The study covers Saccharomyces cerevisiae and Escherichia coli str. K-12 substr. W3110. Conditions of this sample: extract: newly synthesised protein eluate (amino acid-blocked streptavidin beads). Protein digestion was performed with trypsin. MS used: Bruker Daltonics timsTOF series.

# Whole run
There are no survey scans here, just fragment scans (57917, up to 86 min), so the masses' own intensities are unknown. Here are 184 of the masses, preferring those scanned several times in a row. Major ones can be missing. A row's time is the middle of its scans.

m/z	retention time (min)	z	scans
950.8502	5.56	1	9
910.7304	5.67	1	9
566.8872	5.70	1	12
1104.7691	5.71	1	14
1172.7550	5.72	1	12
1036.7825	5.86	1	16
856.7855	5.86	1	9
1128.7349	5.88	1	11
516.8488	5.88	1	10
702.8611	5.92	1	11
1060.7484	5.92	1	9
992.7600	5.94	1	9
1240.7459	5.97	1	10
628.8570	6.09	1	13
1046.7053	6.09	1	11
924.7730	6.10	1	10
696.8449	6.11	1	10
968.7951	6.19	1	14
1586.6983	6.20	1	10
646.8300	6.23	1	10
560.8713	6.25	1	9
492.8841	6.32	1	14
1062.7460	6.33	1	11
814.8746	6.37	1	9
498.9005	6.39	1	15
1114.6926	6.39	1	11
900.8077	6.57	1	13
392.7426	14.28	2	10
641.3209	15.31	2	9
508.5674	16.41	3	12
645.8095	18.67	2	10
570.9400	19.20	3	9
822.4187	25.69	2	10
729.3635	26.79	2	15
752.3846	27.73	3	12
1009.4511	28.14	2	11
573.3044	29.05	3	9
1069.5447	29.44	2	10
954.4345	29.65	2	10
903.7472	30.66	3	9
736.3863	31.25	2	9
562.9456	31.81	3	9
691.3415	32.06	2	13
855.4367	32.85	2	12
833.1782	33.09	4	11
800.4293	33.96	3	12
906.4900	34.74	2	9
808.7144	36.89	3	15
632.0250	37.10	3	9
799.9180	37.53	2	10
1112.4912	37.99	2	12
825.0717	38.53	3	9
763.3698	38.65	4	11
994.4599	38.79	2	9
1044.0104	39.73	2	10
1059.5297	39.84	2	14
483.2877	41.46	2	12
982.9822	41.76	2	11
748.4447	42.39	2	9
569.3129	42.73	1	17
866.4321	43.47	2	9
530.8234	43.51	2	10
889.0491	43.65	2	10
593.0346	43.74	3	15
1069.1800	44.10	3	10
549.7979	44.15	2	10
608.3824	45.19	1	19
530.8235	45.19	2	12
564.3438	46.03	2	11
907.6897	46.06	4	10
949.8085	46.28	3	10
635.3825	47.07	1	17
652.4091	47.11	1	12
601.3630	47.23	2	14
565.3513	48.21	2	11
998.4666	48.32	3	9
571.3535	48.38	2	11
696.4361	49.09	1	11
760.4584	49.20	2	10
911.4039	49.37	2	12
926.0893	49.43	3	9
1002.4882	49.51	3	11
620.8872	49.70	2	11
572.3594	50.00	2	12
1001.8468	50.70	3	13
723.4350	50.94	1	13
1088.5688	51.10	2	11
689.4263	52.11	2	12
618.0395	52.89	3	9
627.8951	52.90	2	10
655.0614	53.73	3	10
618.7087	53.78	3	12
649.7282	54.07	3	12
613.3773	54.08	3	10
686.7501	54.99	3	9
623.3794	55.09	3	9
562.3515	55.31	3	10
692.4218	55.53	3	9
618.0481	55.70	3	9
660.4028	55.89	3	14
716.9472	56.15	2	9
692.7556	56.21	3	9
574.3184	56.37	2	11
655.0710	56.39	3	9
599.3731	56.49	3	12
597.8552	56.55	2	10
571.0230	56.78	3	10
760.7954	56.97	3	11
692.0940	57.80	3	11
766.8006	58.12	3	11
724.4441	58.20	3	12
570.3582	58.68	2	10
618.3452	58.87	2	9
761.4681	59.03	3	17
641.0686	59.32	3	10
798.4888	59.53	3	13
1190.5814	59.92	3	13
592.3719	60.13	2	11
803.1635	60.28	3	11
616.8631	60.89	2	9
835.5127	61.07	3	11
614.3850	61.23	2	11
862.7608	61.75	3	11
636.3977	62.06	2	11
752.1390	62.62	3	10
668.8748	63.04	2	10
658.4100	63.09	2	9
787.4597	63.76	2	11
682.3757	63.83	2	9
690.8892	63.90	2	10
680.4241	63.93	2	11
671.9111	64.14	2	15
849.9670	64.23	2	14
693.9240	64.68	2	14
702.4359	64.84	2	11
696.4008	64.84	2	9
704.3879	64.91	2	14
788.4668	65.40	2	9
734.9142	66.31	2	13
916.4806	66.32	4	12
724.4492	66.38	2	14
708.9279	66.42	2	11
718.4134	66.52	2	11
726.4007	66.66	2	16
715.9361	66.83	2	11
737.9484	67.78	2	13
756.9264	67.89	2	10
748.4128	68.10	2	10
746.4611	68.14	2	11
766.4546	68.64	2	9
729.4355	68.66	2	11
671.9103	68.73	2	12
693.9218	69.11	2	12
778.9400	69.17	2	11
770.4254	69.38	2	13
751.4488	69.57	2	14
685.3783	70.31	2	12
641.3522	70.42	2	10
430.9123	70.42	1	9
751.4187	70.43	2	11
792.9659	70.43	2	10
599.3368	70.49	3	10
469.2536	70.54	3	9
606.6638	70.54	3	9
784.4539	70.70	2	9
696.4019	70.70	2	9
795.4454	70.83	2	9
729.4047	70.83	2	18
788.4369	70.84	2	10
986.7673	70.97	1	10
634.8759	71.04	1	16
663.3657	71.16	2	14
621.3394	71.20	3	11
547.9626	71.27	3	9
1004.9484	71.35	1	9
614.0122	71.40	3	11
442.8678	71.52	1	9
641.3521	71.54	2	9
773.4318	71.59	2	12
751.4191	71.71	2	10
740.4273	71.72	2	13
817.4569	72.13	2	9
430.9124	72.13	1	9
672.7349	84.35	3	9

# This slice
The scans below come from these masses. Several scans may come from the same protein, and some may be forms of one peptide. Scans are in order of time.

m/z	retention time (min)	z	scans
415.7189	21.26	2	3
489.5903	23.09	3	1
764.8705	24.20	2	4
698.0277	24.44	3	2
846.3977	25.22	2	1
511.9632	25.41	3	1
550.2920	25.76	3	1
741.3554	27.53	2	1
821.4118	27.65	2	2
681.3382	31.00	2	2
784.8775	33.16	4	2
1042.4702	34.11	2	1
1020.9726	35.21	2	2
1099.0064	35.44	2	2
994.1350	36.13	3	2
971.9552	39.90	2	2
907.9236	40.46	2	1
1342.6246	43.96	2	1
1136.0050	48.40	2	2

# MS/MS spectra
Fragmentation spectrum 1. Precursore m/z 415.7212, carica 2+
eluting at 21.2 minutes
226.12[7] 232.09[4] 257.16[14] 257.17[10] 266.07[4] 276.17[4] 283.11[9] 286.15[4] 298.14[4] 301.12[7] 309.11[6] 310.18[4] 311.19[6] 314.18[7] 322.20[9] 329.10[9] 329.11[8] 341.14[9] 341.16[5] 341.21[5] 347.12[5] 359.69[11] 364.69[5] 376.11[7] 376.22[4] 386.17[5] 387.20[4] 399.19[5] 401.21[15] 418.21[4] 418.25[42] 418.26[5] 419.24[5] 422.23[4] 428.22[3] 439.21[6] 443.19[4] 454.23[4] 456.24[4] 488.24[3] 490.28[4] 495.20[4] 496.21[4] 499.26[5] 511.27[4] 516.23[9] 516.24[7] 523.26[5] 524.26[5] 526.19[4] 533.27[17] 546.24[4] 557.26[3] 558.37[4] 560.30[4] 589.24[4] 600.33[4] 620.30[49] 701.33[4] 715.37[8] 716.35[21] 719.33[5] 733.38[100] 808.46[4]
Sequence: PLSDGSVR (confidence 99%)
Peak annotations:
226.12[7](?) 232.09[4](?) 257.16[14](y2-NH3) 257.17[10](?) 266.07[4](?) 276.17[4](?) 283.11[9](?) 286.15[4](?) 298.14[4](?) 301.12[7](?) 309.11[6](?) 310.18[4](?) 311.19[6](?) 314.18[7](?) 322.20[9](?) 329.10[9](?) 329.11[8](?) 341.14[9](?) 341.16[5](?) 341.21[5](?) 347.12[5](int. SDGS) 359.69[11](?) 364.69[5](?) 376.11[7](?) 376.22[4](?) 386.17[5](?) 387.20[4](?) 399.19[5](?) 401.21[15](y4-NH3) 418.21[4](?) 418.25[42](y4) 418.26[5](?) 419.24[5](?) 422.23[4](?) 428.22[3](?) 439.21[6](?) 443.19[4](?) 454.23[4](?) 456.24[4](?) 488.24[3](?) 490.28[4](?) 495.20[4](?) 496.21[4](?) 499.26[5](?) 511.27[4](?) 516.23[9](?) 516.24[7](y5-NH3) 523.26[5](?) 524.26[5](?) 526.19[4](?) 533.27[17](y5) 546.24[4](?) 557.26[3](b6) 558.37[4](?) 560.30[4](?) 589.24[4](?) 600.33[4](?) 620.30[49](y6) 701.33[4](?) 715.37[8](y7-H2O) 716.35[21](y7-NH3) 719.33[5](?) 733.38[100](y7) 808.46[4](?)

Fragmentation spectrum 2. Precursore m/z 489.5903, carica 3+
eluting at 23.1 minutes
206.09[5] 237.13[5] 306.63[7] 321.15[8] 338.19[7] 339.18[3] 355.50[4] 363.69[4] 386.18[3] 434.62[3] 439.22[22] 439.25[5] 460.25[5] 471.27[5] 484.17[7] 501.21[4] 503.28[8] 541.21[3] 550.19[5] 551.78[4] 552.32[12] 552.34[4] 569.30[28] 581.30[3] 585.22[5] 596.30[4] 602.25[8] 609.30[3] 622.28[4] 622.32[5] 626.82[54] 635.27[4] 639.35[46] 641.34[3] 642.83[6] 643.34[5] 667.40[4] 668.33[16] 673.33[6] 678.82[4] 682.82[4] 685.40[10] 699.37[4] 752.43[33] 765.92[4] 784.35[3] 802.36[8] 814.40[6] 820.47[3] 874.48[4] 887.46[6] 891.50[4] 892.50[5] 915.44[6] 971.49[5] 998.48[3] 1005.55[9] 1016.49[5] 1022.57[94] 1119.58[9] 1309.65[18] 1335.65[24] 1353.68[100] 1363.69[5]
Sequence: LTDDNRISITYR (confidence 99%)
Peak annotations:
206.09[5](?) 237.13[5](?) 306.63[7](?) 321.15[8](y2-NH3) 338.19[7](y2) 339.18[3](?) 355.50[4](?) 363.69[4](?) 386.18[3](?) 434.62[3](?) 439.22[22](y3) 439.25[5](?) 460.25[5](?) 471.27[5](int. NRIS) 484.17[7](?) 501.21[4](?) 503.28[8](y8-NH3++) 541.21[3](?) 550.19[5](?) 551.78[4](?) 552.32[12](y4) 552.34[4](?) 569.30[28](y9++) 581.30[3](?) 585.22[5](?) 596.30[4](?) 602.25[8](?) 609.30[3](?) 622.28[4](?) 622.32[5](y5-NH3) 626.82[54](y10++) 635.27[4](?) 639.35[46](y5) 641.34[3](?) 642.83[6](?) 643.34[5](?) 667.40[4](?) 668.33[16](y11-H2O++) 673.33[6](?) 678.82[4](?) 682.82[4](?) 685.40[10](?) 699.37[4](?) 752.43[33](y6) 765.92[4](?) 784.35[3](?) 802.36[8](?) 814.40[6](?) 820.47[3](?) 874.48[4](?) 887.46[6](a8) 891.50[4](y7-NH3) 892.50[5](?) 915.44[6](b8) 971.49[5](?) 998.48[3](?) 1005.55[9](y8-NH3) 1016.49[5](?) 1022.57[94](y8) 1119.58[9](y9-H2O) 1309.65[18](?) 1335.65[24](y11-H2O) 1353.68[100](y11) 1363.69[5](?)

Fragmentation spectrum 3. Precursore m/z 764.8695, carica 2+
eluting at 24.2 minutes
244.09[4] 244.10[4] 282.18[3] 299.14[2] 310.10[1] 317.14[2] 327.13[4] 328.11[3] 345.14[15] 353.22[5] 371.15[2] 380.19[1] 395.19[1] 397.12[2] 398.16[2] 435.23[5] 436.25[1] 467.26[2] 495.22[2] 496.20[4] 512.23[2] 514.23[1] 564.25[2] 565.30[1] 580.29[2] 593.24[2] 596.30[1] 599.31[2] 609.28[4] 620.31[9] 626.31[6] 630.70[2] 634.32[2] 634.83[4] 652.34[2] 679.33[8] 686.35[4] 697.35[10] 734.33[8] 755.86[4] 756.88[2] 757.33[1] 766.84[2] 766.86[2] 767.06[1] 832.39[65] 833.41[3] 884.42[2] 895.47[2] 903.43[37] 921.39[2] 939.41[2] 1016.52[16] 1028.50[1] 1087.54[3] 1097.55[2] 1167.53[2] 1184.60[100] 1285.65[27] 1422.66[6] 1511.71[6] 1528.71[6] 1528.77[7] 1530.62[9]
Sequence: NETPALAPDGQPYR (confidence 99%)
Peak annotations:
244.09[4](b2) 244.10[4](?) 282.18[3](?) 299.14[2](?) 310.10[1](?) 317.14[2](?) 327.13[4](b3-H2O) 328.11[3](b3-NH3) 345.14[15](b3) 353.22[5](int. PALA) 371.15[2](?) 380.19[1](?) 395.19[1](?) 397.12[2](?) 398.16[2](?) 435.23[5](y3) 436.25[1](?) 467.26[2](?) 495.22[2](b5-H2O) 496.20[4](b5-NH3) 512.23[2](?) 514.23[1](?) 564.25[2](?) 565.30[1](int. PALAPD) 580.29[2](?) 593.24[2](?) 596.30[1](?) 599.31[2](?) 609.28[4](b6-NH3) 620.31[9](y5) 626.31[6](b6) 630.70[2](?) 634.32[2](y12-H2O++) 634.83[4](?) 652.34[2](?) 679.33[8](?) 686.35[4](?) 697.35[10](b7) 734.33[8](?) 755.86[4](parent-H2O++) 756.88[2](?) 757.33[1](?) 766.84[2](?) 766.86[2](?) 767.06[1](?) 832.39[65](y7) 833.41[3](?) 884.42[2](?) 895.47[2](?) 903.43[37](y8) 921.39[2](?) 939.41[2](?) 1016.52[16](y9) 1028.50[1](?) 1087.54[3](y10) 1097.55[2](?) 1167.53[2](?) 1184.60[100](y11) 1285.65[27](y12) 1422.66[6](?) 1511.71[6](?) 1528.71[6](?) 1528.77[7](?) 1530.62[9](?)

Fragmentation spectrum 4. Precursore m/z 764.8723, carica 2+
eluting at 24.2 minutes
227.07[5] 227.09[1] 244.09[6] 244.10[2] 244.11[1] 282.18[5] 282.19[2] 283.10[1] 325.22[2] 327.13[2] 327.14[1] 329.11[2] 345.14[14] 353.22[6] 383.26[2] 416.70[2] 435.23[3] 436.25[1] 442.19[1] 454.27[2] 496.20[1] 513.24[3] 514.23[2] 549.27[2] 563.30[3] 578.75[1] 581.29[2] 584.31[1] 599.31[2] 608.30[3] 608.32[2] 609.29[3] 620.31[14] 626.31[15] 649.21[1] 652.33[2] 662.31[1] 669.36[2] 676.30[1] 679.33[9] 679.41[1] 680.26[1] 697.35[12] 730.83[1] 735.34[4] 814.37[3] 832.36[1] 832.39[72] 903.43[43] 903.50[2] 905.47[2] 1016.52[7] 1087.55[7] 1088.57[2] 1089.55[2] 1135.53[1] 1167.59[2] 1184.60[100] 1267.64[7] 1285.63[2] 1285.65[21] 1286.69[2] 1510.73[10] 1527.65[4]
Same precursor as scan 3 and at about the same time. The peaks in common include that scan's y3, y5, y7, y8, y9, y10, y11 and y12.
Sequence: NETPALAPDGQPYR (confidence 99%)
Peak annotations:
227.07[5](b2-NH3) 227.09[1](?) 244.09[6](b2) 244.10[2](?) 244.11[1](?) 282.18[5](int. PAL) 282.19[2](?) 283.10[1](?) 325.22[2](?) 327.13[2](b3-H2O) 327.14[1](?) 329.11[2](?) 345.14[14](b3) 353.22[6](int. PALA) 383.26[2](?) 416.70[2](y7++) 435.23[3](y3) 436.25[1](?) 442.19[1](b4) 454.27[2](?) 496.20[1](b5-NH3) 513.24[3](b5) 514.23[2](?) 549.27[2](?) 563.30[3](y4) 578.75[1](?) 581.29[2](?) 584.31[1](?) 599.31[2](?) 608.30[3](b6-H2O) 608.32[2](?) 609.29[3](b6-NH3) 620.31[14](y5) 626.31[15](b6) 649.21[1](?) 652.33[2](?) 662.31[1](?) 669.36[2](a7) 676.30[1](?) 679.33[9](b7-H2O) 679.41[1](?) 680.26[1](?) 697.35[12](b7) 730.83[1](?) 735.34[4](y6) 814.37[3](y7-H2O) 832.36[1](?) 832.39[72](y7) 903.43[43](y8) 903.50[2](?) 905.47[2](?) 1016.52[7](y9) 1087.55[7](y10) 1088.57[2](?) 1089.55[2](?) 1135.53[1](?) 1167.59[2](y11-NH3) 1184.60[100](y11) 1267.64[7](y12-H2O) 1285.63[2](?) 1285.65[21](y12) 1286.69[2](?) 1510.73[10](?) 1527.65[4](?)

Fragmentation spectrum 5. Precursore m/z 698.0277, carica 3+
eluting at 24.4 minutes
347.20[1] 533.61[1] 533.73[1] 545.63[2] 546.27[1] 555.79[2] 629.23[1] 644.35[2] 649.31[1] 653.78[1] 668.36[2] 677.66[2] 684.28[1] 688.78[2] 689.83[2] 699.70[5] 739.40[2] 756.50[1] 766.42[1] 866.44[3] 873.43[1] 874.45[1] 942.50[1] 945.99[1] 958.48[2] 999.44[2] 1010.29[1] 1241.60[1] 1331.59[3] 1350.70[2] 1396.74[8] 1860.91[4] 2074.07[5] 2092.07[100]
Sequence: LTEDRFVSQGELVRDTAR (confidence 60%)
Peak annotations:
347.20[1](y3) 533.61[1](?) 533.73[1](?) 545.63[2](?) 546.27[1](?) 555.79[2](?) 629.23[1](?) 644.35[2](?) 649.31[1](?) 653.78[1](?) 668.36[2](?) 677.66[2](?) 684.28[1](?) 688.78[2](?) 689.83[2](?) 699.70[5](?) 739.40[2](y13++) 756.50[1](?) 766.42[1](?) 866.44[3](y15-NH3++) 873.43[1](b15++) 874.45[1](?) 942.50[1](y8-NH3) 945.99[1](?) 958.48[2](?) 999.44[2](?) 1010.29[1](?) 1241.60[1](?) 1331.59[3](?) 1350.70[2](?) 1396.74[8](?) 1860.91[4](y16-NH3) 2074.07[5](?) 2092.07[100](parent)

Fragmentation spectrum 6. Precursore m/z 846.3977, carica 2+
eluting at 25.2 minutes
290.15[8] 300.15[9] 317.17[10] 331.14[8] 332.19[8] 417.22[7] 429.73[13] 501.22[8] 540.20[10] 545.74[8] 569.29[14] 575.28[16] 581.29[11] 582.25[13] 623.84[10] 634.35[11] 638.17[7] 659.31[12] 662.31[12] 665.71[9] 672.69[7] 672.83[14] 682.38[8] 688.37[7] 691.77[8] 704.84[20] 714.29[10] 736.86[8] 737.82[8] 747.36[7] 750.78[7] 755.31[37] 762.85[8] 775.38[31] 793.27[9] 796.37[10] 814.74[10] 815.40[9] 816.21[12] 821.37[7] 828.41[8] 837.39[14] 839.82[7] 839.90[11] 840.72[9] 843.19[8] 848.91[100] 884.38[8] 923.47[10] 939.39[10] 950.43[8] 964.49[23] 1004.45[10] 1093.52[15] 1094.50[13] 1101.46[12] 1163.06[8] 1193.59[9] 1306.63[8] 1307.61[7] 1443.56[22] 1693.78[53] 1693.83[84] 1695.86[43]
Sequence: AEGQNVEFEIQDGQK (confidence 90%)
Peak annotations:
290.15[8](?) 300.15[9](?) 317.17[10](?) 331.14[8](?) 332.19[8](y3) 417.22[7](?) 429.73[13](?) 501.22[8](?) 540.20[10](?) 545.74[8](?) 569.29[14](?) 575.28[16](y5) 581.29[11](?) 582.25[13](b6-NH3) 623.84[10](?) 634.35[11](?) 638.17[7](?) 659.31[12](?) 662.31[12](?) 665.71[9](?) 672.69[7](?) 672.83[14](?) 682.38[8](?) 688.37[7](y6) 691.77[8](?) 704.84[20](?) 714.29[10](?) 736.86[8](?) 737.82[8](?) 747.36[7](?) 750.78[7](?) 755.31[37](?) 762.85[8](?) 775.38[31](?) 793.27[9](?) 796.37[10](?) 814.74[10](?) 815.40[9](?) 816.21[12](?) 821.37[7](?) 828.41[8](?) 837.39[14](parent-H2O++) 839.82[7](?) 839.90[11](?) 840.72[9](?) 843.19[8](?) 848.91[100](?) 884.38[8](?) 923.47[10](?) 939.39[10](?) 950.43[8](?) 964.49[23](y8) 1004.45[10](b9) 1093.52[15](y9) 1094.50[13](?) 1101.46[12](?) 1163.06[8](?) 1193.59[9](?) 1306.63[8](y11) 1307.61[7](?) 1443.56[22](?) 1693.78[53](?) 1693.83[84](?) 1695.86[43](?)

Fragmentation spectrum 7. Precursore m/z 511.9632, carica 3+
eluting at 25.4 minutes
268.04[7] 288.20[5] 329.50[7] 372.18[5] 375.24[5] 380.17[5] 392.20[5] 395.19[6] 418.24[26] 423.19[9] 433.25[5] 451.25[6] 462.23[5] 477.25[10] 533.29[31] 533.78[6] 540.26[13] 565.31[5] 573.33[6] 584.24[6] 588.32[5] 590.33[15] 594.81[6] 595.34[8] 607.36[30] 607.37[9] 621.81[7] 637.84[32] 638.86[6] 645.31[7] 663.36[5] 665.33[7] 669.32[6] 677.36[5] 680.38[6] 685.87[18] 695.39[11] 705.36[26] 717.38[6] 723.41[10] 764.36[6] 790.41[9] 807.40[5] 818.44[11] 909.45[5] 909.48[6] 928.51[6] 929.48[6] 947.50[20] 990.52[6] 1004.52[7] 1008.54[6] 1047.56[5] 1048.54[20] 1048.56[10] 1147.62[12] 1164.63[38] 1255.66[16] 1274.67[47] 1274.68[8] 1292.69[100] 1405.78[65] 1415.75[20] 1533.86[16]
Sequence: KIQVTELDLYRR (confidence 99%)
Peak annotations:
268.04[7](?) 288.20[5](?) 329.50[7](?) 372.18[5](?) 375.24[5](?) 380.17[5](?) 392.20[5](?) 395.19[6](?) 418.24[26](y6++) 423.19[9](?) 433.25[5](int. LYR) 451.25[6](?) 462.23[5](?) 477.25[10](y3-NH3) 533.29[31](y8++) 533.78[6](?) 540.26[13](?) 565.31[5](?) 573.33[6](?) 584.24[6](?) 588.32[5](?) 590.33[15](y4-NH3) 594.81[6](?) 595.34[8](?) 607.36[30](?) 607.37[9](y4) 621.81[7](?) 637.84[32](y10-H2O++) 638.86[6](?) 645.31[7](?) 663.36[5](?) 665.33[7](?) 669.32[6](?) 677.36[5](?) 680.38[6](b11++) 685.87[18](?) 695.39[11](?) 705.36[26](y5-NH3) 717.38[6](?) 723.41[10](?) 764.36[6](?) 790.41[9](?) 807.40[5](?) 818.44[11](y6-NH3) 909.45[5](?) 909.48[6](?) 928.51[6](?) 929.48[6](?) 947.50[20](y7-NH3) 990.52[6](?) 1004.52[7](?) 1008.54[6](?) 1047.56[5](y8-H2O) 1048.54[20](y8-NH3) 1048.56[10](?) 1147.62[12](y9-NH3) 1164.63[38](y9) 1255.66[16](?) 1274.67[47](?) 1274.68[8](y10-H2O) 1292.69[100](y10) 1405.78[65](y11) 1415.75[20](?) 1533.86[16](?)

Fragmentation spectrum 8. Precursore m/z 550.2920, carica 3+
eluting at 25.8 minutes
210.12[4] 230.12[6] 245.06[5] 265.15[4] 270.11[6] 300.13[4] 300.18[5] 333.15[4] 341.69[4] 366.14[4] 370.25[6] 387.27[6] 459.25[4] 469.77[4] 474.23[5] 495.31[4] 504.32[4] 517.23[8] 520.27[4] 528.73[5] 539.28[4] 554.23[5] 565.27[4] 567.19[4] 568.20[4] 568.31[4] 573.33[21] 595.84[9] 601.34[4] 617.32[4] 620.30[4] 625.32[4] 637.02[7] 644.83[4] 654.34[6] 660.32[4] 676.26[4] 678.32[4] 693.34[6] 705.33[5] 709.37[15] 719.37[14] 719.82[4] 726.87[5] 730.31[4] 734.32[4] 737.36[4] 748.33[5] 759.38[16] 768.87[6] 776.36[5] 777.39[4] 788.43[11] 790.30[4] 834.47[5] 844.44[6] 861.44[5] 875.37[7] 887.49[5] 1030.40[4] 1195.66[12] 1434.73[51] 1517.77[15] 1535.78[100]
Sequence: LTEDRFVSQGELVR (confidence 99%)
Peak annotations:
210.12[4](?) 230.12[6](?) 245.06[5](?) 265.15[4](?) 270.11[6](?) 300.13[4](?) 300.18[5](?) 333.15[4](?) 341.69[4](?) 366.14[4](?) 370.25[6](y3-NH3) 387.27[6](y3) 459.25[4](?) 469.77[4](?) 474.23[5](?) 495.31[4](?) 504.32[4](?) 517.23[8](?) 520.27[4](?) 528.73[5](?) 539.28[4](?) 554.23[5](?) 565.27[4](?) 567.19[4](?) 568.20[4](?) 568.31[4](?) 573.33[21](y5) 595.84[9](y10++) 601.34[4](?) 617.32[4](?) 620.30[4](?) 625.32[4](?) 637.02[7](?) 644.83[4](y11-NH3++) 654.34[6](?) 660.32[4](?) 676.26[4](?) 678.32[4](?) 693.34[6](?) 705.33[5](?) 709.37[15](y12-NH3++) 719.37[14](?) 719.82[4](?) 726.87[5](?) 730.31[4](?) 734.32[4](?) 737.36[4](?) 748.33[5](?) 759.38[16](y13-H2O++) 768.87[6](?) 776.36[5](?) 777.39[4](?) 788.43[11](y7) 790.30[4](?) 834.47[5](?) 844.44[6](?) 861.44[5](b7) 875.37[7](?) 887.49[5](y8) 1030.40[4](?) 1195.66[12](?) 1434.73[51](y12) 1517.77[15](y13-H2O) 1535.78[100](y13)

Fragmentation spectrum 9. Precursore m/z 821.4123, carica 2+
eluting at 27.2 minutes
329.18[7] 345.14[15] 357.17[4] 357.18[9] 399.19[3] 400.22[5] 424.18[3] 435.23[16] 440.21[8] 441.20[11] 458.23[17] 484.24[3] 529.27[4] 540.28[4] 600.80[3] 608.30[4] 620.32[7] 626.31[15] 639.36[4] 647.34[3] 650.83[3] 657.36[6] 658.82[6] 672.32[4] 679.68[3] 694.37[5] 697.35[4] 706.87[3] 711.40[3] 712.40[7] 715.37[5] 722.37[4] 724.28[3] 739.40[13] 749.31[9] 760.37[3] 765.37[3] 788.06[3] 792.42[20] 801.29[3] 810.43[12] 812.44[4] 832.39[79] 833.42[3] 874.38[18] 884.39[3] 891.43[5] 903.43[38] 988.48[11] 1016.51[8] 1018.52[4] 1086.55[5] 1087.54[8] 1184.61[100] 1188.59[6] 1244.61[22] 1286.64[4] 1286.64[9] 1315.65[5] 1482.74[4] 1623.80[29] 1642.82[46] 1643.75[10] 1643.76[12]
Against scan 4, this peptide measures about 113.08 Da heavier. Recurring here: scan 4's y3, y5, y7, y8, y9, y10 and y11. Moved by the same mass: that scan's b2 to 357.17 (b3 here), b3 to 458.23 (b4 here), b5 to 626.31 (b6 here), b6 to 739.40 (b7 here), b7 to 810.43 (b8 here).
Sequence: LNETPALAPDGQPYR (confidence 99%)
Peak annotations:
329.18[7](a3) 345.14[15](int. NET) 357.17[4](b3) 357.18[9](?) 399.19[3](int. ETPA) 400.22[5](?) 424.18[3](?) 435.23[16](y3) 440.21[8](b4-H2O) 441.20[11](b4-NH3) 458.23[17](b4) 484.24[3](?) 529.27[4](?) 540.28[4](?) 600.80[3](?) 608.30[4](b6-H2O) 620.32[7](y5) 626.31[15](b6) 639.36[4](?) 647.34[3](?) 650.83[3](?) 657.36[6](?) 658.82[6](?) 672.32[4](?) 679.68[3](?) 694.37[5](?) 697.35[4](?) 706.87[3](?) 711.40[3](a7) 712.40[7](?) 715.37[5](?) 722.37[4](b7-NH3) 724.28[3](?) 739.40[13](b7) 749.31[9](?) 760.37[3](?) 765.37[3](?) 788.06[3](?) 792.42[20](b8-H2O) 801.29[3](?) 810.43[12](b8) 812.44[4](?) 832.39[79](y7) 833.42[3](?) 874.38[18](?) 884.39[3](?) 891.43[5](?) 903.43[38](y8) 988.48[11](?) 1016.51[8](y9) 1018.52[4](?) 1086.55[5](?) 1087.54[8](y10) 1184.61[100](y11) 1188.59[6](?) 1244.61[22](?) 1286.64[4](b13-H2O) 1286.64[9](?) 1315.65[5](?) 1482.74[4](?) 1623.80[29](?) 1642.82[46](?) 1643.75[10](?) 1643.76[12](?)

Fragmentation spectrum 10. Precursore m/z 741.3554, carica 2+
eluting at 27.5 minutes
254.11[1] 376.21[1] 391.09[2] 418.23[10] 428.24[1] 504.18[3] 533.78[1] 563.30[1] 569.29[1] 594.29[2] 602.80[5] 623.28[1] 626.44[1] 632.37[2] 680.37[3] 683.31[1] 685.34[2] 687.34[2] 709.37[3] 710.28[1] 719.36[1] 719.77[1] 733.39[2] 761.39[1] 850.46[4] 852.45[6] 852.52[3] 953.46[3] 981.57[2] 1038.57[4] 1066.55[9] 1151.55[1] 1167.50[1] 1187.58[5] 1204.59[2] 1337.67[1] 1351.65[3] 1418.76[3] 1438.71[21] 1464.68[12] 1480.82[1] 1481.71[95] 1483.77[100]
Sequence: unassigned

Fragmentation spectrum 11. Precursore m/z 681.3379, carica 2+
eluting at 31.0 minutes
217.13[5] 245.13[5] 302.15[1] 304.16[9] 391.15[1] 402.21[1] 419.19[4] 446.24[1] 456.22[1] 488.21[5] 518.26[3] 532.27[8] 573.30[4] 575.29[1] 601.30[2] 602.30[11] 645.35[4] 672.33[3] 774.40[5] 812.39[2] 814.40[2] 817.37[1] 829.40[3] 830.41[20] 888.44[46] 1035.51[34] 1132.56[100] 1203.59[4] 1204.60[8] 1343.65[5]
Sequence: TQPFGAVLDEER (confidence 60%); TQFPGAVLDEER (confidence 10%)
Two adjacent residues could be the other way round.
Peak annotations, taking the likeliest candidate:
217.13[5](int. PF-CO) 245.13[5](int. PF) 302.15[1](int. PFG) 304.16[9](y2) 391.15[1](?) 402.21[1](?) 419.19[4](?) 446.24[1](?) 456.22[1](b4-H2O) 488.21[5](?) 518.26[3](y9++) 532.27[8](?) 573.30[4](?) 575.29[1](?) 601.30[2](?) 602.30[11](b6) 645.35[4](?) 672.33[3](parent-H2O++) 774.40[5](?) 812.39[2](?) 814.40[2](y7-NH3) 817.37[1](?) 829.40[3](?) 830.41[20](?) 888.44[46](y8) 1035.51[34](y9) 1132.56[100](y10) 1203.59[4](?) 1204.60[8](?) 1343.65[5](?)

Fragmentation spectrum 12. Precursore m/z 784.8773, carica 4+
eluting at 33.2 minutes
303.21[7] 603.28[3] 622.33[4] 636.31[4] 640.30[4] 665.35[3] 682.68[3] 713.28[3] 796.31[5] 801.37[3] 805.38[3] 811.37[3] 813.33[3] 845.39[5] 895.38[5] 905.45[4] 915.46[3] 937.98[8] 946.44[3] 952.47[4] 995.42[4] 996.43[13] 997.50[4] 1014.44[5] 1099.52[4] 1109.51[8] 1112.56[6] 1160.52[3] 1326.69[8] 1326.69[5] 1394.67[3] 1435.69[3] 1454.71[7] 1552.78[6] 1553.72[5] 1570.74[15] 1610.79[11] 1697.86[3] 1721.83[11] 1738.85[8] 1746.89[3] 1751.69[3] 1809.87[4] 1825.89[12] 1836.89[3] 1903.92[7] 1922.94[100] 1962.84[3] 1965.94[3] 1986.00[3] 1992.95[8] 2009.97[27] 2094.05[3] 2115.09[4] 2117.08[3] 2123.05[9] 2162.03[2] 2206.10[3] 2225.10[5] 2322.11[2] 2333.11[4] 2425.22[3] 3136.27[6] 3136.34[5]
Sequence: YTFDGETVTLSPSQGVNQLHGGPEGFDKR (confidence 90%)
Peak annotations:
303.21[7](y2) 603.28[3](?) 622.33[4](y5) 636.31[4](?) 640.30[4](?) 665.35[3](?) 682.68[3](?) 713.28[3](b6) 796.31[5](b7-H2O) 801.37[3](?) 805.38[3](?) 811.37[3](?) 813.33[3](?) 845.39[5](?) 895.38[5](b8-H2O) 905.45[4](y8) 915.46[3](?) 937.98[8](?) 946.44[3](?) 952.47[4](?) 995.42[4](?) 996.43[13](b9-H2O) 997.50[4](?) 1014.44[5](b9) 1099.52[4](y10) 1109.51[8](b10-H2O) 1112.56[6](y21++) 1160.52[3](?) 1326.69[8](?) 1326.69[5](?) 1394.67[3](?) 1435.69[3](?) 1454.71[7](y13) 1552.78[6](?) 1553.72[5](?) 1570.74[15](?) 1610.79[11](y15) 1697.86[3](?) 1721.83[11](y16-NH3) 1738.85[8](y16) 1746.89[3](?) 1751.69[3](?) 1809.87[4](?) 1825.89[12](y17) 1836.89[3](?) 1903.92[7](?) 1922.94[100](y18) 1962.84[3](?) 1965.94[3](?) 1986.00[3](?) 1992.95[8](y19-NH3) 2009.97[27](y19) 2094.05[3](?) 2115.09[4](?) 2117.08[3](?) 2123.05[9](y20) 2162.03[2](?) 2206.10[3](y21-H2O) 2225.10[5](?) 2322.11[2](?) 2333.11[4](?) 2425.22[3](?) 3136.27[6](?) 3136.34[5](?)

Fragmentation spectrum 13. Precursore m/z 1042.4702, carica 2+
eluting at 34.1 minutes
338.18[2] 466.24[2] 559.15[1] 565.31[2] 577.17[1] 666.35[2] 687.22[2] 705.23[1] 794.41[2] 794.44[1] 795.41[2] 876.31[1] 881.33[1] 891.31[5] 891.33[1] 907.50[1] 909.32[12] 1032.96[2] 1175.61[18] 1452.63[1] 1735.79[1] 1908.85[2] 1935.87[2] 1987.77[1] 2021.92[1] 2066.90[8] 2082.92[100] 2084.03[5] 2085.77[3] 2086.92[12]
Sequence: SSDDGDQGFPGNLGATVQYR (confidence 90%)
Peak annotations:
338.18[2](y2) 466.24[2](y3) 559.15[1](b6-H2O) 565.31[2](y4) 577.17[1](b6) 666.35[2](y5) 687.22[2](b7-H2O) 705.23[1](b7) 794.41[2](y7) 794.44[1](?) 795.41[2](?) 876.31[1](?) 881.33[1](a9) 891.31[5](b9-H2O) 891.33[1](?) 907.50[1](y8) 909.32[12](b9) 1032.96[2](?) 1175.61[18](y11) 1452.63[1](?) 1735.79[1](?) 1908.85[2](?) 1935.87[2](?) 1987.77[1](?) 2021.92[1](?) 2066.90[8](?) 2082.92[100](?) 2084.03[5](?) 2085.77[3](?) 2086.92[12](?)

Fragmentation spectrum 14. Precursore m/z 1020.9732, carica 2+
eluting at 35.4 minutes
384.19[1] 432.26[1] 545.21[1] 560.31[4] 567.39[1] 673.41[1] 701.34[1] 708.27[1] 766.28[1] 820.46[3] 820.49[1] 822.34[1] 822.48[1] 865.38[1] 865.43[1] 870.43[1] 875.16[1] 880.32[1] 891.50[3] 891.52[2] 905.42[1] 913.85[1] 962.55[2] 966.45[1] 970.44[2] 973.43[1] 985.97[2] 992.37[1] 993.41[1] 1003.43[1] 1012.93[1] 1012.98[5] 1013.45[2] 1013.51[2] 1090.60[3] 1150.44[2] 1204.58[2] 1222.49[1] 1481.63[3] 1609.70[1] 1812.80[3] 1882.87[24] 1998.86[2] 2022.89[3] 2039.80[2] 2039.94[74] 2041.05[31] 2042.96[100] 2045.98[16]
Sequence: ASPEC[Carbamidomethyl]YQDQAAFLGASIGR (confidence 99%)
Peak annotations:
384.19[1](?) 432.26[1](y4) 545.21[1](b5) 560.31[4](y6) 567.39[1](?) 673.41[1](?) 701.34[1](?) 708.27[1](b6) 766.28[1](?) 820.46[3](y8) 820.49[1](?) 822.34[1](?) 822.48[1](?) 865.38[1](?) 865.43[1](?) 870.43[1](?) 875.16[1](?) 880.32[1](?) 891.50[3](y9) 891.52[2](?) 905.42[1](?) 913.85[1](?) 962.55[2](y10) 966.45[1](?) 970.44[2](?) 973.43[1](?) 985.97[2](?) 992.37[1](?) 993.41[1](?) 1003.43[1](?) 1012.93[1](?) 1012.98[5](?) 1013.45[2](?) 1013.51[2](?) 1090.60[3](y11) 1150.44[2](b10) 1204.58[2](?) 1222.49[1](?) 1481.63[3](b13) 1609.70[1](b15) 1812.80[3](?) 1882.87[24](y17) 1998.86[2](?) 2022.89[3](?) 2039.80[2](?) 2039.94[74](?) 2041.05[31](?) 2042.96[100](?) 2045.98[16](?)

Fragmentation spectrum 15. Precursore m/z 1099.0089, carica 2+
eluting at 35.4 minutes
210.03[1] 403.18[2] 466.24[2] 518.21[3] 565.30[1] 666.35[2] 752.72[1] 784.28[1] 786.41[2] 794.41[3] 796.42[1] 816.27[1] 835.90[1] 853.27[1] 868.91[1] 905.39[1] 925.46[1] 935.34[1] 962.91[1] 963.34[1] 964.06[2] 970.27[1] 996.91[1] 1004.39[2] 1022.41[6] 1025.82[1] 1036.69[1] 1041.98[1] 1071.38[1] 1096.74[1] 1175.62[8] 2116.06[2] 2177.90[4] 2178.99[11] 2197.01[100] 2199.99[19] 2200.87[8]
Compared with scan 13, the neutral mass is about 113.08 Da heavier. The peaks in common include scan 13's y3, y4, y5, y7 and y11. Shifted by that mass: scan 13's b9 to 1022.41 (b10 here).
Sequence: LSSDDGDQGFPGNLGATVQYR (confidence 90%)
Peak annotations:
210.03[1](?) 403.18[2](b4) 466.24[2](y3) 518.21[3](b5) 565.30[1](y4) 666.35[2](y5) 752.72[1](?) 784.28[1](?) 786.41[2](?) 794.41[3](y7) 796.42[1](?) 816.27[1](?) 835.90[1](?) 853.27[1](?) 868.91[1](?) 905.39[1](?) 925.46[1](?) 935.34[1](?) 962.91[1](?) 963.34[1](?) 964.06[2](?) 970.27[1](?) 996.91[1](?) 1004.39[2](b10-H2O) 1022.41[6](b10) 1025.82[1](?) 1036.69[1](?) 1041.98[1](?) 1071.38[1](?) 1096.74[1](?) 1175.62[8](y11) 2116.06[2](?) 2177.90[4](?) 2178.99[11](?) 2197.01[100](parent) 2199.99[19](?) 2200.87[8](?)

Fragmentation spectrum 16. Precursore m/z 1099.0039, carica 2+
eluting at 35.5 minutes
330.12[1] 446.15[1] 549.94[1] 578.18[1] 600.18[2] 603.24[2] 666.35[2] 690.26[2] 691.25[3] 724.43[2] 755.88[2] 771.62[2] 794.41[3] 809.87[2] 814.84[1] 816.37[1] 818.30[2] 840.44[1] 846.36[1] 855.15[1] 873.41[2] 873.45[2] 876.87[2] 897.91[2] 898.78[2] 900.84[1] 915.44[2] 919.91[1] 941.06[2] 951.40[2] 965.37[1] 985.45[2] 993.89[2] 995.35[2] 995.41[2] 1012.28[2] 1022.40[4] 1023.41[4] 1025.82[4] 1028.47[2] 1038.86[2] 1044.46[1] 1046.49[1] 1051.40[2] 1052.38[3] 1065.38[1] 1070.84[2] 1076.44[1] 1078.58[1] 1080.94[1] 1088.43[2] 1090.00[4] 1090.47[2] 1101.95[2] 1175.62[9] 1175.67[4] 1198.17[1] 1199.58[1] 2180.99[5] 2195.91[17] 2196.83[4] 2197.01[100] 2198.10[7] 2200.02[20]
The same precursor as scan 15 and at about the same time. Shared peaks include scan 15's b10, y5, y7 and y11.
Sequence: LSSDDGDQGFPGNLGATVQYR (confidence 80%)
Peak annotations:
330.12[1](?) 446.15[1](?) 549.94[1](?) 578.18[1](?) 600.18[2](?) 603.24[2](?) 666.35[2](y5) 690.26[2](b7) 691.25[3](?) 724.43[2](?) 755.88[2](?) 771.62[2](?) 794.41[3](y7) 809.87[2](?) 814.84[1](?) 816.37[1](?) 818.30[2](b8) 840.44[1](?) 846.36[1](?) 855.15[1](?) 873.41[2](?) 873.45[2](?) 876.87[2](?) 897.91[2](y17++) 898.78[2](?) 900.84[1](?) 915.44[2](?) 919.91[1](?) 941.06[2](?) 951.40[2](?) 965.37[1](?) 985.45[2](?) 993.89[2](?) 995.35[2](?) 995.41[2](?) 1012.28[2](?) 1022.40[4](b10) 1023.41[4](?) 1025.82[4](?) 1028.47[2](?) 1038.86[2](?) 1044.46[1](?) 1046.49[1](?) 1051.40[2](?) 1052.38[3](?) 1065.38[1](?) 1070.84[2](?) 1076.44[1](?) 1078.58[1](y10) 1080.94[1](?) 1088.43[2](?) 1090.00[4](parent-H2O++) 1090.47[2](parent-NH3++) 1101.95[2](?) 1175.62[9](y11) 1175.67[4](?) 1198.17[1](?) 1199.58[1](?) 2180.99[5](?) 2195.91[17](?) 2196.83[4](?) 2197.01[100](parent) 2198.10[7](?) 2200.02[20](?)

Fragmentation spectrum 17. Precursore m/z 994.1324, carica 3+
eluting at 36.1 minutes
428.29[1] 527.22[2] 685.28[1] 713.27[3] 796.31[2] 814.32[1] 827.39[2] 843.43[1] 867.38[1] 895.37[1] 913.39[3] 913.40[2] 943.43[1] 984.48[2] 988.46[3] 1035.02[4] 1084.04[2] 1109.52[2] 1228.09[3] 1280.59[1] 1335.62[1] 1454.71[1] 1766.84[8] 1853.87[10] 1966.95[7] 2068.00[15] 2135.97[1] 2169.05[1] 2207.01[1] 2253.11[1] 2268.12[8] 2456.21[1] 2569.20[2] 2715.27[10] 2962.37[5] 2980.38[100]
Against scan 12, this peptide measures about 156.10 Da lighter. The peaks in common include scan 12's b6. Shifted by that mass: that scan's y10 to 943.43 (y9 here), y15 to 1454.71 (y14 here), y18 to 1766.84 (y17 here), y19 to 1853.87 (y18 here), y20 to 1966.95 (y19 here).
Sequence: YTFDGETVTLSPSQGVNQLHGGPEGFDK (confidence 90%)
Peak annotations:
428.29[1](?) 527.22[2](b4) 685.28[1](a6) 713.27[3](b6) 796.31[2](b7-H2O) 814.32[1](b7) 827.39[2](?) 843.43[1](?) 867.38[1](?) 895.37[1](b8-H2O) 913.39[3](?) 913.40[2](b8) 943.43[1](y9) 984.48[2](?) 988.46[3](parent-NH3+++) 1035.02[4](?) 1084.04[2](y21++) 1109.52[2](b10-H2O) 1228.09[3](?) 1280.59[1](y12-H2O) 1335.62[1](?) 1454.71[1](y14) 1766.84[8](y17) 1853.87[10](y18) 1966.95[7](y19) 2068.00[15](y20) 2135.97[1](?) 2169.05[1](?) 2207.01[1](?) 2253.11[1](?) 2268.12[8](y22) 2456.21[1](?) 2569.20[2](y25) 2715.27[10](?) 2962.37[5](?) 2980.38[100](parent)

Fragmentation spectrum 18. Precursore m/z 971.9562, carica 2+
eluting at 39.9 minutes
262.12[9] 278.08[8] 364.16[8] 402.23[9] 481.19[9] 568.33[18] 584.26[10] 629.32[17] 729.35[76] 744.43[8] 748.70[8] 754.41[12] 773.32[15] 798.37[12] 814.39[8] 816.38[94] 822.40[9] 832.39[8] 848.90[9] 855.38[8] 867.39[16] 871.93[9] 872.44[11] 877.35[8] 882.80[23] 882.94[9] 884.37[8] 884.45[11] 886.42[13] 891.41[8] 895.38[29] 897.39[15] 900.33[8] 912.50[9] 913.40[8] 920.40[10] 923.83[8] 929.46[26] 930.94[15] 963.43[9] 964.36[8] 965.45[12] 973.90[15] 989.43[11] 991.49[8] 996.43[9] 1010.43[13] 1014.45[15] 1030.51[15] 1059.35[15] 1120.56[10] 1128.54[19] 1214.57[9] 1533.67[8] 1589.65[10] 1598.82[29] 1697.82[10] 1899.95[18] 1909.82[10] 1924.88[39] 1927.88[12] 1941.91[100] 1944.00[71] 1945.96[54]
Against scan 17, this peptide measures about 1037.48 Da lighter. Recurring here: that scan's b8. Shifted by that mass: scan 17's y17 to 729.35 (y7 here), y18 to 816.38 (y8 here), y19 to 929.46 (y9 here), y20 to 1030.51 (y10 here).
Sequence: YTFDGETVTLSPSQGVNQ (confidence 60%)
Peak annotations:
262.12[9](?) 278.08[8](?) 364.16[8](?) 402.23[9](?) 481.19[9](?) 568.33[18](?) 584.26[10](?) 629.32[17](?) 729.35[76](y7) 744.43[8](?) 748.70[8](?) 754.41[12](?) 773.32[15](?) 798.37[12](y8-H2O) 814.39[8](?) 816.38[94](y8) 822.40[9](?) 832.39[8](?) 848.90[9](?) 855.38[8](?) 867.39[16](?) 871.93[9](?) 872.44[11](?) 877.35[8](?) 882.80[23](?) 882.94[9](?) 884.37[8](?) 884.45[11](?) 886.42[13](?) 891.41[8](?) 895.38[29](b8-H2O) 897.39[15](?) 900.33[8](?) 912.50[9](?) 913.40[8](b8) 920.40[10](?) 923.83[8](?) 929.46[26](y9) 930.94[15](?) 963.43[9](parent-NH3++) 964.36[8](?) 965.45[12](?) 973.90[15](?) 989.43[11](?) 991.49[8](?) 996.43[9](b9-H2O) 1010.43[13](?) 1014.45[15](b9) 1030.51[15](y10) 1059.35[15](?) 1120.56[10](?) 1128.54[19](?) 1214.57[9](b11) 1533.67[8](?) 1589.65[10](?) 1598.82[29](?) 1697.82[10](?) 1899.95[18](?) 1909.82[10](?) 1924.88[39](?) 1927.88[12](?) 1941.91[100](?) 1944.00[71](?) 1945.96[54](?)

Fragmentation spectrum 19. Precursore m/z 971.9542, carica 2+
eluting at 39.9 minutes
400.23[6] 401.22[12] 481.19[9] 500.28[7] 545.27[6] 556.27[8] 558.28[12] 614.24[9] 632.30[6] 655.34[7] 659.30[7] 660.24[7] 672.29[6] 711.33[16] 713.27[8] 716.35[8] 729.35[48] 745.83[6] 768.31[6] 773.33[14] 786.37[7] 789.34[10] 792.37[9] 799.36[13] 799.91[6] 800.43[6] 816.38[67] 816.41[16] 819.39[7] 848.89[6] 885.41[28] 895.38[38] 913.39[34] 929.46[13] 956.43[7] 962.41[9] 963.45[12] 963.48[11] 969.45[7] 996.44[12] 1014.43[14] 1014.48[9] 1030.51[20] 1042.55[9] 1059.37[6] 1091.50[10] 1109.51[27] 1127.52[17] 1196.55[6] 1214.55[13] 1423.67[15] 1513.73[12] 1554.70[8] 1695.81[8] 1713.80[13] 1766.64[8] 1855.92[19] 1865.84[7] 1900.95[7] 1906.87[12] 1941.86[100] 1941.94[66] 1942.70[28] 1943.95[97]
Compared with scan 17, the neutral mass is about 1037.48 Da lighter. The peaks in common include scan 17's b6 and b8. Moved by the same mass: scan 17's y17 to 729.35 (y7 here), y18 to 816.38 (y8 here), y19 to 929.46 (y9 here), y20 to 1030.51 (y10 here).
Sequence: YTFDGETVTLSPSQGVNQ (confidence 90%)
Peak annotations:
400.23[6](?) 401.22[12](?) 481.19[9](?) 500.28[7](?) 545.27[6](y5) 556.27[8](?) 558.28[12](?) 614.24[9](?) 632.30[6](y6) 655.34[7](?) 659.30[7](?) 660.24[7](?) 672.29[6](?) 711.33[16](y7-H2O) 713.27[8](b6) 716.35[8](?) 729.35[48](y7) 745.83[6](?) 768.31[6](?) 773.33[14](?) 786.37[7](?) 789.34[10](?) 792.37[9](?) 799.36[13](y8-NH3) 799.91[6](?) 800.43[6](?) 816.38[67](y8) 816.41[16](?) 819.39[7](?) 848.89[6](?) 885.41[28](?) 895.38[38](b8-H2O) 913.39[34](b8) 929.46[13](y9) 956.43[7](?) 962.41[9](?) 963.45[12](parent-NH3++) 963.48[11](?) 969.45[7](?) 996.44[12](b9-H2O) 1014.43[14](b9) 1014.48[9](?) 1030.51[20](y10) 1042.55[9](?) 1059.37[6](?) 1091.50[10](?) 1109.51[27](b10-H2O) 1127.52[17](b10) 1196.55[6](b11-H2O) 1214.55[13](b11) 1423.67[15](?) 1513.73[12](y15-H2O) 1554.70[8](?) 1695.81[8](?) 1713.80[13](?) 1766.64[8](?) 1855.92[19](?) 1865.84[7](?) 1900.95[7](?) 1906.87[12](?) 1941.86[100](?) 1941.94[66](?) 1942.70[28](?) 1943.95[97](?)

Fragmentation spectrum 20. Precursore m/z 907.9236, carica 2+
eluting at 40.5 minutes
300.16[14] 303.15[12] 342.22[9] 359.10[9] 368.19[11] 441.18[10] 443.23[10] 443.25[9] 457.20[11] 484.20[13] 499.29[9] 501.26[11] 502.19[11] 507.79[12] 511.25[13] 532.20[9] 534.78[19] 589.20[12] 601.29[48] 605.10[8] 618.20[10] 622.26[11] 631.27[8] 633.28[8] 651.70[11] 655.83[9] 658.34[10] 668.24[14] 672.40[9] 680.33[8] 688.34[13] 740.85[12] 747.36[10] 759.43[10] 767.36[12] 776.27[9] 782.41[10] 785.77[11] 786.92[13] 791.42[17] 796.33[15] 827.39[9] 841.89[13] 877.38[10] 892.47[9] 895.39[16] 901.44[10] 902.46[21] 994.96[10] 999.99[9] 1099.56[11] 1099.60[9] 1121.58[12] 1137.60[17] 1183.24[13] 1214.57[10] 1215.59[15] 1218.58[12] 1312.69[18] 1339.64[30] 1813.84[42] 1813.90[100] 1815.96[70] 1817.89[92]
Compared with scan 19, the neutral mass is about 128.06 Da lighter. Shared peaks include that scan's b11. Moved by the same mass: that scan's y7 to 601.29 (y6 here), y10 to 902.46 (y9 here).
Sequence: YTFDGETVTLSPSQGVN (confidence 60%)
Peak annotations:
300.16[14](?) 303.15[12](?) 342.22[9](?) 359.10[9](?) 368.19[11](?) 441.18[10](?) 443.23[10](?) 443.25[9](?) 457.20[11](?) 484.20[13](?) 499.29[9](?) 501.26[11](?) 502.19[11](?) 507.79[12](?) 511.25[13](?) 532.20[9](?) 534.78[19](?) 589.20[12](?) 601.29[48](y6) 605.10[8](?) 618.20[10](?) 622.26[11](?) 631.27[8](?) 633.28[8](?) 651.70[11](?) 655.83[9](?) 658.34[10](?) 668.24[14](?) 672.40[9](?) 680.33[8](?) 688.34[13](y7) 740.85[12](?) 747.36[10](?) 759.43[10](?) 767.36[12](?) 776.27[9](?) 782.41[10](?) 785.77[11](?) 786.92[13](?) 791.42[17](?) 796.33[15](?) 827.39[9](?) 841.89[13](?) 877.38[10](?) 892.47[9](?) 895.39[16](b8-H2O) 901.44[10](?) 902.46[21](y9) 994.96[10](?) 999.99[9](?) 1099.56[11](?) 1099.60[9](?) 1121.58[12](?) 1137.60[17](?) 1183.24[13](?) 1214.57[10](b11) 1215.59[15](?) 1218.58[12](?) 1312.69[18](?) 1339.64[30](?) 1813.84[42](?) 1813.90[100](?) 1815.96[70](?) 1817.89[92](?)

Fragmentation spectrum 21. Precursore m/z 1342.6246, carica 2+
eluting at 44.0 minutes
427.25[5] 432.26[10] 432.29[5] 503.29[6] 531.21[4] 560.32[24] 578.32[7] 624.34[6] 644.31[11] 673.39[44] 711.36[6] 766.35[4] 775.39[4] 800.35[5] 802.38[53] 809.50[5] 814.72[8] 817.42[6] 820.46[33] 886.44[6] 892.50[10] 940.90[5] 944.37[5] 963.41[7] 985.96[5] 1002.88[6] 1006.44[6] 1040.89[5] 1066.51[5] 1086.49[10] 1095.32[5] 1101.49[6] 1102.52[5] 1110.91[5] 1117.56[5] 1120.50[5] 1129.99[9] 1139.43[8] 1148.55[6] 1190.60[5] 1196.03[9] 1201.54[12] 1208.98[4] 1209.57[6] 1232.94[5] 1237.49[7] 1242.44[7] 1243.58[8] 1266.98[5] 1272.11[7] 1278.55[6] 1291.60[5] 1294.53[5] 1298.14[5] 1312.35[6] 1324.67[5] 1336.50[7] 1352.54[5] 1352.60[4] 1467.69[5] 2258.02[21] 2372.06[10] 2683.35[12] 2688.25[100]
Compared with scan 14, this peptide measures about 643.30 Da heavier. The peaks in common include scan 14's y4, y6 and y8.
Sequence: EALLGC[Carbamidomethyl]ASPEC[Carbamidomethyl]YQDQAAFLGASIGR (confidence 90%)
Peak annotations:
427.25[5](b4) 432.26[10](y4) 432.29[5](?) 503.29[6](y5) 531.21[4](?) 560.32[24](y6) 578.32[7](?) 624.34[6](?) 644.31[11](b6) 673.39[44](y7) 711.36[6](?) 766.35[4](?) 775.39[4](?) 800.35[5](?) 802.38[53](b8) 809.50[5](?) 814.72[8](?) 817.42[6](?) 820.46[33](y8) 886.44[6](?) 892.50[10](?) 940.90[5](?) 944.37[5](?) 963.41[7](?) 985.96[5](?) 1002.88[6](?) 1006.44[6](?) 1040.89[5](?) 1066.51[5](?) 1086.49[10](?) 1095.32[5](?) 1101.49[6](?) 1102.52[5](?) 1110.91[5](?) 1117.56[5](?) 1120.50[5](y21-H2O++) 1129.99[9](?) 1139.43[8](?) 1148.55[6](?) 1190.60[5](?) 1196.03[9](?) 1201.54[12](?) 1208.98[4](?) 1209.57[6](?) 1232.94[5](?) 1237.49[7](?) 1242.44[7](?) 1243.58[8](?) 1266.98[5](?) 1272.11[7](?) 1278.55[6](?) 1291.60[5](?) 1294.53[5](?) 1298.14[5](?) 1312.35[6](?) 1324.67[5](?) 1336.50[7](?) 1352.54[5](?) 1352.60[4](?) 1467.69[5](?) 2258.02[21](y21) 2372.06[10](?) 2683.35[12](?) 2688.25[100](?)

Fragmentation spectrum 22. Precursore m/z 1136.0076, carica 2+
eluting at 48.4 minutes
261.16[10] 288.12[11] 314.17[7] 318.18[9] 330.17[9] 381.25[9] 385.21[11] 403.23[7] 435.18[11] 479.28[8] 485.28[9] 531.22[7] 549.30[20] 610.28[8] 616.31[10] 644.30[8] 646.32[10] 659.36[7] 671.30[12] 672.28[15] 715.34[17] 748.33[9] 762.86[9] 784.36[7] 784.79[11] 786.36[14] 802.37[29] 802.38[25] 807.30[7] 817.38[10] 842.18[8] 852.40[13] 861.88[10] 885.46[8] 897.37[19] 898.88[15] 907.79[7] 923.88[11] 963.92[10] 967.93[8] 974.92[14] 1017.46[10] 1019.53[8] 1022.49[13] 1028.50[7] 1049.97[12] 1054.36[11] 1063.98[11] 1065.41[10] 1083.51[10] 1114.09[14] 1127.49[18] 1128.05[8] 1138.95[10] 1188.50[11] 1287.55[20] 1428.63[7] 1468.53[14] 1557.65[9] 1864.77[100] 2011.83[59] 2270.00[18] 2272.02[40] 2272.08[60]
Sequence: EALLGC[Carbamidomethyl]ASPEC[Carbamidomethyl]YQDQAAFLGA (confidence 90%)
Peak annotations:
261.16[10](?) 288.12[11](?) 314.17[7](b3) 318.18[9](?) 330.17[9](?) 381.25[9](?) 385.21[11](?) 403.23[7](?) 435.18[11](?) 479.28[8](?) 485.28[9](?) 531.22[7](?) 549.30[20](y6) 610.28[8](?) 616.31[10](a6) 644.30[8](b6) 646.32[10](?) 659.36[7](?) 671.30[12](?) 672.28[15](?) 715.34[17](b7) 748.33[9](?) 762.86[9](?) 784.36[7](b8-H2O) 784.79[11](?) 786.36[14](?) 802.37[29](?) 802.38[25](b8) 807.30[7](?) 817.38[10](?) 842.18[8](?) 852.40[13](?) 861.88[10](?) 885.46[8](?) 897.37[19](?) 898.88[15](?) 907.79[7](?) 923.88[11](?) 963.92[10](?) 967.93[8](?) 974.92[14](?) 1017.46[10](?) 1019.53[8](?) 1022.49[13](?) 1028.50[7](?) 1049.97[12](?) 1054.36[11](?) 1063.98[11](?) 1065.41[10](?) 1083.51[10](y10) 1114.09[14](?) 1127.49[18](parent-NH3++) 1128.05[8](?) 1138.95[10](?) 1188.50[11](b11) 1287.55[20](?) 1428.63[7](?) 1468.53[14](?) 1557.65[9](?) 1864.77[100](b17) 2011.83[59](b18) 2270.00[18](?) 2272.02[40](?) 2272.08[60](?)

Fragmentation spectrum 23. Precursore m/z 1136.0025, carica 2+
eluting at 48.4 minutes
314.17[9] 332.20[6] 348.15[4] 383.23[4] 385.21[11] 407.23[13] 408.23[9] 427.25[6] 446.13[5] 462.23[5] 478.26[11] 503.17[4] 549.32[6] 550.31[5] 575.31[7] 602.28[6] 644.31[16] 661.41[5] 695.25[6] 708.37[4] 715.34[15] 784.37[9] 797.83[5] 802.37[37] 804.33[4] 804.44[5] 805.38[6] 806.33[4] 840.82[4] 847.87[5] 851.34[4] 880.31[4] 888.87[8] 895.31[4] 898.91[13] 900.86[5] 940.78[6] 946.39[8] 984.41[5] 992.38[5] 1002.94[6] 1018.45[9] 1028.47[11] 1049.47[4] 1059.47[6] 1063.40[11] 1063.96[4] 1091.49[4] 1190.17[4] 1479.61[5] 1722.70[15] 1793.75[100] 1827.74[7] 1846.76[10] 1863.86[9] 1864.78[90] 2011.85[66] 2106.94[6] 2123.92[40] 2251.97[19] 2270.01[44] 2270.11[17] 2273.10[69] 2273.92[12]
Same precursor as scan 22 and at about the same time. Shared peaks include that scan's b3, b6, b7, b8, b17 and b18.
Sequence: EALLGC[Carbamidomethyl]ASPEC[Carbamidomethyl]YQDQAAFLGA (confidence 99%)
Peak annotations:
314.17[9](b3) 332.20[6](int. AFL) 348.15[4](?) 383.23[4](?) 385.21[11](?) 407.23[13](y4) 408.23[9](?) 427.25[6](b4) 446.13[5](?) 462.23[5](?) 478.26[11](y5) 503.17[4](?) 549.32[6](?) 550.31[5](?) 575.31[7](?) 602.28[6](?) 644.31[16](b6) 661.41[5](?) 695.25[6](?) 708.37[4](?) 715.34[15](b7) 784.37[9](b8-H2O) 797.83[5](?) 802.37[37](b8) 804.33[4](?) 804.44[5](?) 805.38[6](?) 806.33[4](?) 840.82[4](?) 847.87[5](?) 851.34[4](?) 880.31[4](?) 888.87[8](?) 895.31[4](?) 898.91[13](?) 900.86[5](?) 940.78[6](?) 946.39[8](?) 984.41[5](?) 992.38[5](?) 1002.94[6](?) 1018.45[9](?) 1028.47[11](b10) 1049.47[4](?) 1059.47[6](?) 1063.40[11](?) 1063.96[4](?) 1091.49[4](?) 1190.17[4](?) 1479.61[5](b13) 1722.70[15](b15) 1793.75[100](b16) 1827.74[7](y17-NH3) 1846.76[10](b17-H2O) 1863.86[9](?) 1864.78[90](b17) 2011.85[66](b18) 2106.94[6](b19-H2O) 2123.92[40](y20-H2O) 2251.97[19](?) 2270.01[44](?) 2270.11[17](?) 2273.10[69](?) 2273.92[12](?)

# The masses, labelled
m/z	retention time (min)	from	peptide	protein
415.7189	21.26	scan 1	PLSDGSVR	galM
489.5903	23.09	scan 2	LTDDNRISITYR	galM
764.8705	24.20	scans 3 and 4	NETPALAPDGQPYR	galM
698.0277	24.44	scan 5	LTEDRFVSQGELVRDTAR (uncertain)	allR, if the peptide is right
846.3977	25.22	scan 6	AEGQNVEFEIQDGQK	cspC
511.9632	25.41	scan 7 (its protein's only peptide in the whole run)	KIQVTELDLYRR	ycaK (rests on one peptide)
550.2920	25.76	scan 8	LTEDRFVSQGELVR	allR
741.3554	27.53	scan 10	not assigned	-
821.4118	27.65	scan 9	LNETPALAPDGQPYR	galM
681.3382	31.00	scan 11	TQPFGAVLDEER (uncertain)	-
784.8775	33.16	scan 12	YTFDGETVTLSPSQGVNQLHGGPEGFDKR	galM
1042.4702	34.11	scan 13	SSDDGDQGFPGNLGATVQYR	galM
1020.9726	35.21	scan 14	ASPEC[Carbamidomethyl]YQDQAAFLGASIGR	galM
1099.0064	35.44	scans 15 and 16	LSSDDGDQGFPGNLGATVQYR	galM
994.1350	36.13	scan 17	YTFDGETVTLSPSQGVNQLHGGPEGFDK	galM
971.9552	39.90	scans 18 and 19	YTFDGETVTLSPSQGVNQ	galM
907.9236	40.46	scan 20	YTFDGETVTLSPSQGVN (uncertain)	galM, if the peptide is right
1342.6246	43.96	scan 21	EALLGC[Carbamidomethyl]ASPEC[Carbamidomethyl]YQDQAAFLGASIGR	galM
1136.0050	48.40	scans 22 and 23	EALLGC[Carbamidomethyl]ASPEC[Carbamidomethyl]YQDQAAFLGA	galM

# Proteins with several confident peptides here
- Scans 1, 2, 3, 4, 9, 12, 13, 14, 15, 17, 19, 21, 22 and 23: 12 peptides of Aldose 1-epimerase (galM, P0A9C3). These scans cover residues 2-16, 43-75, 85-113 and 129-161 of its 346 residues. Scans 16, 18 and 20 may belong here too.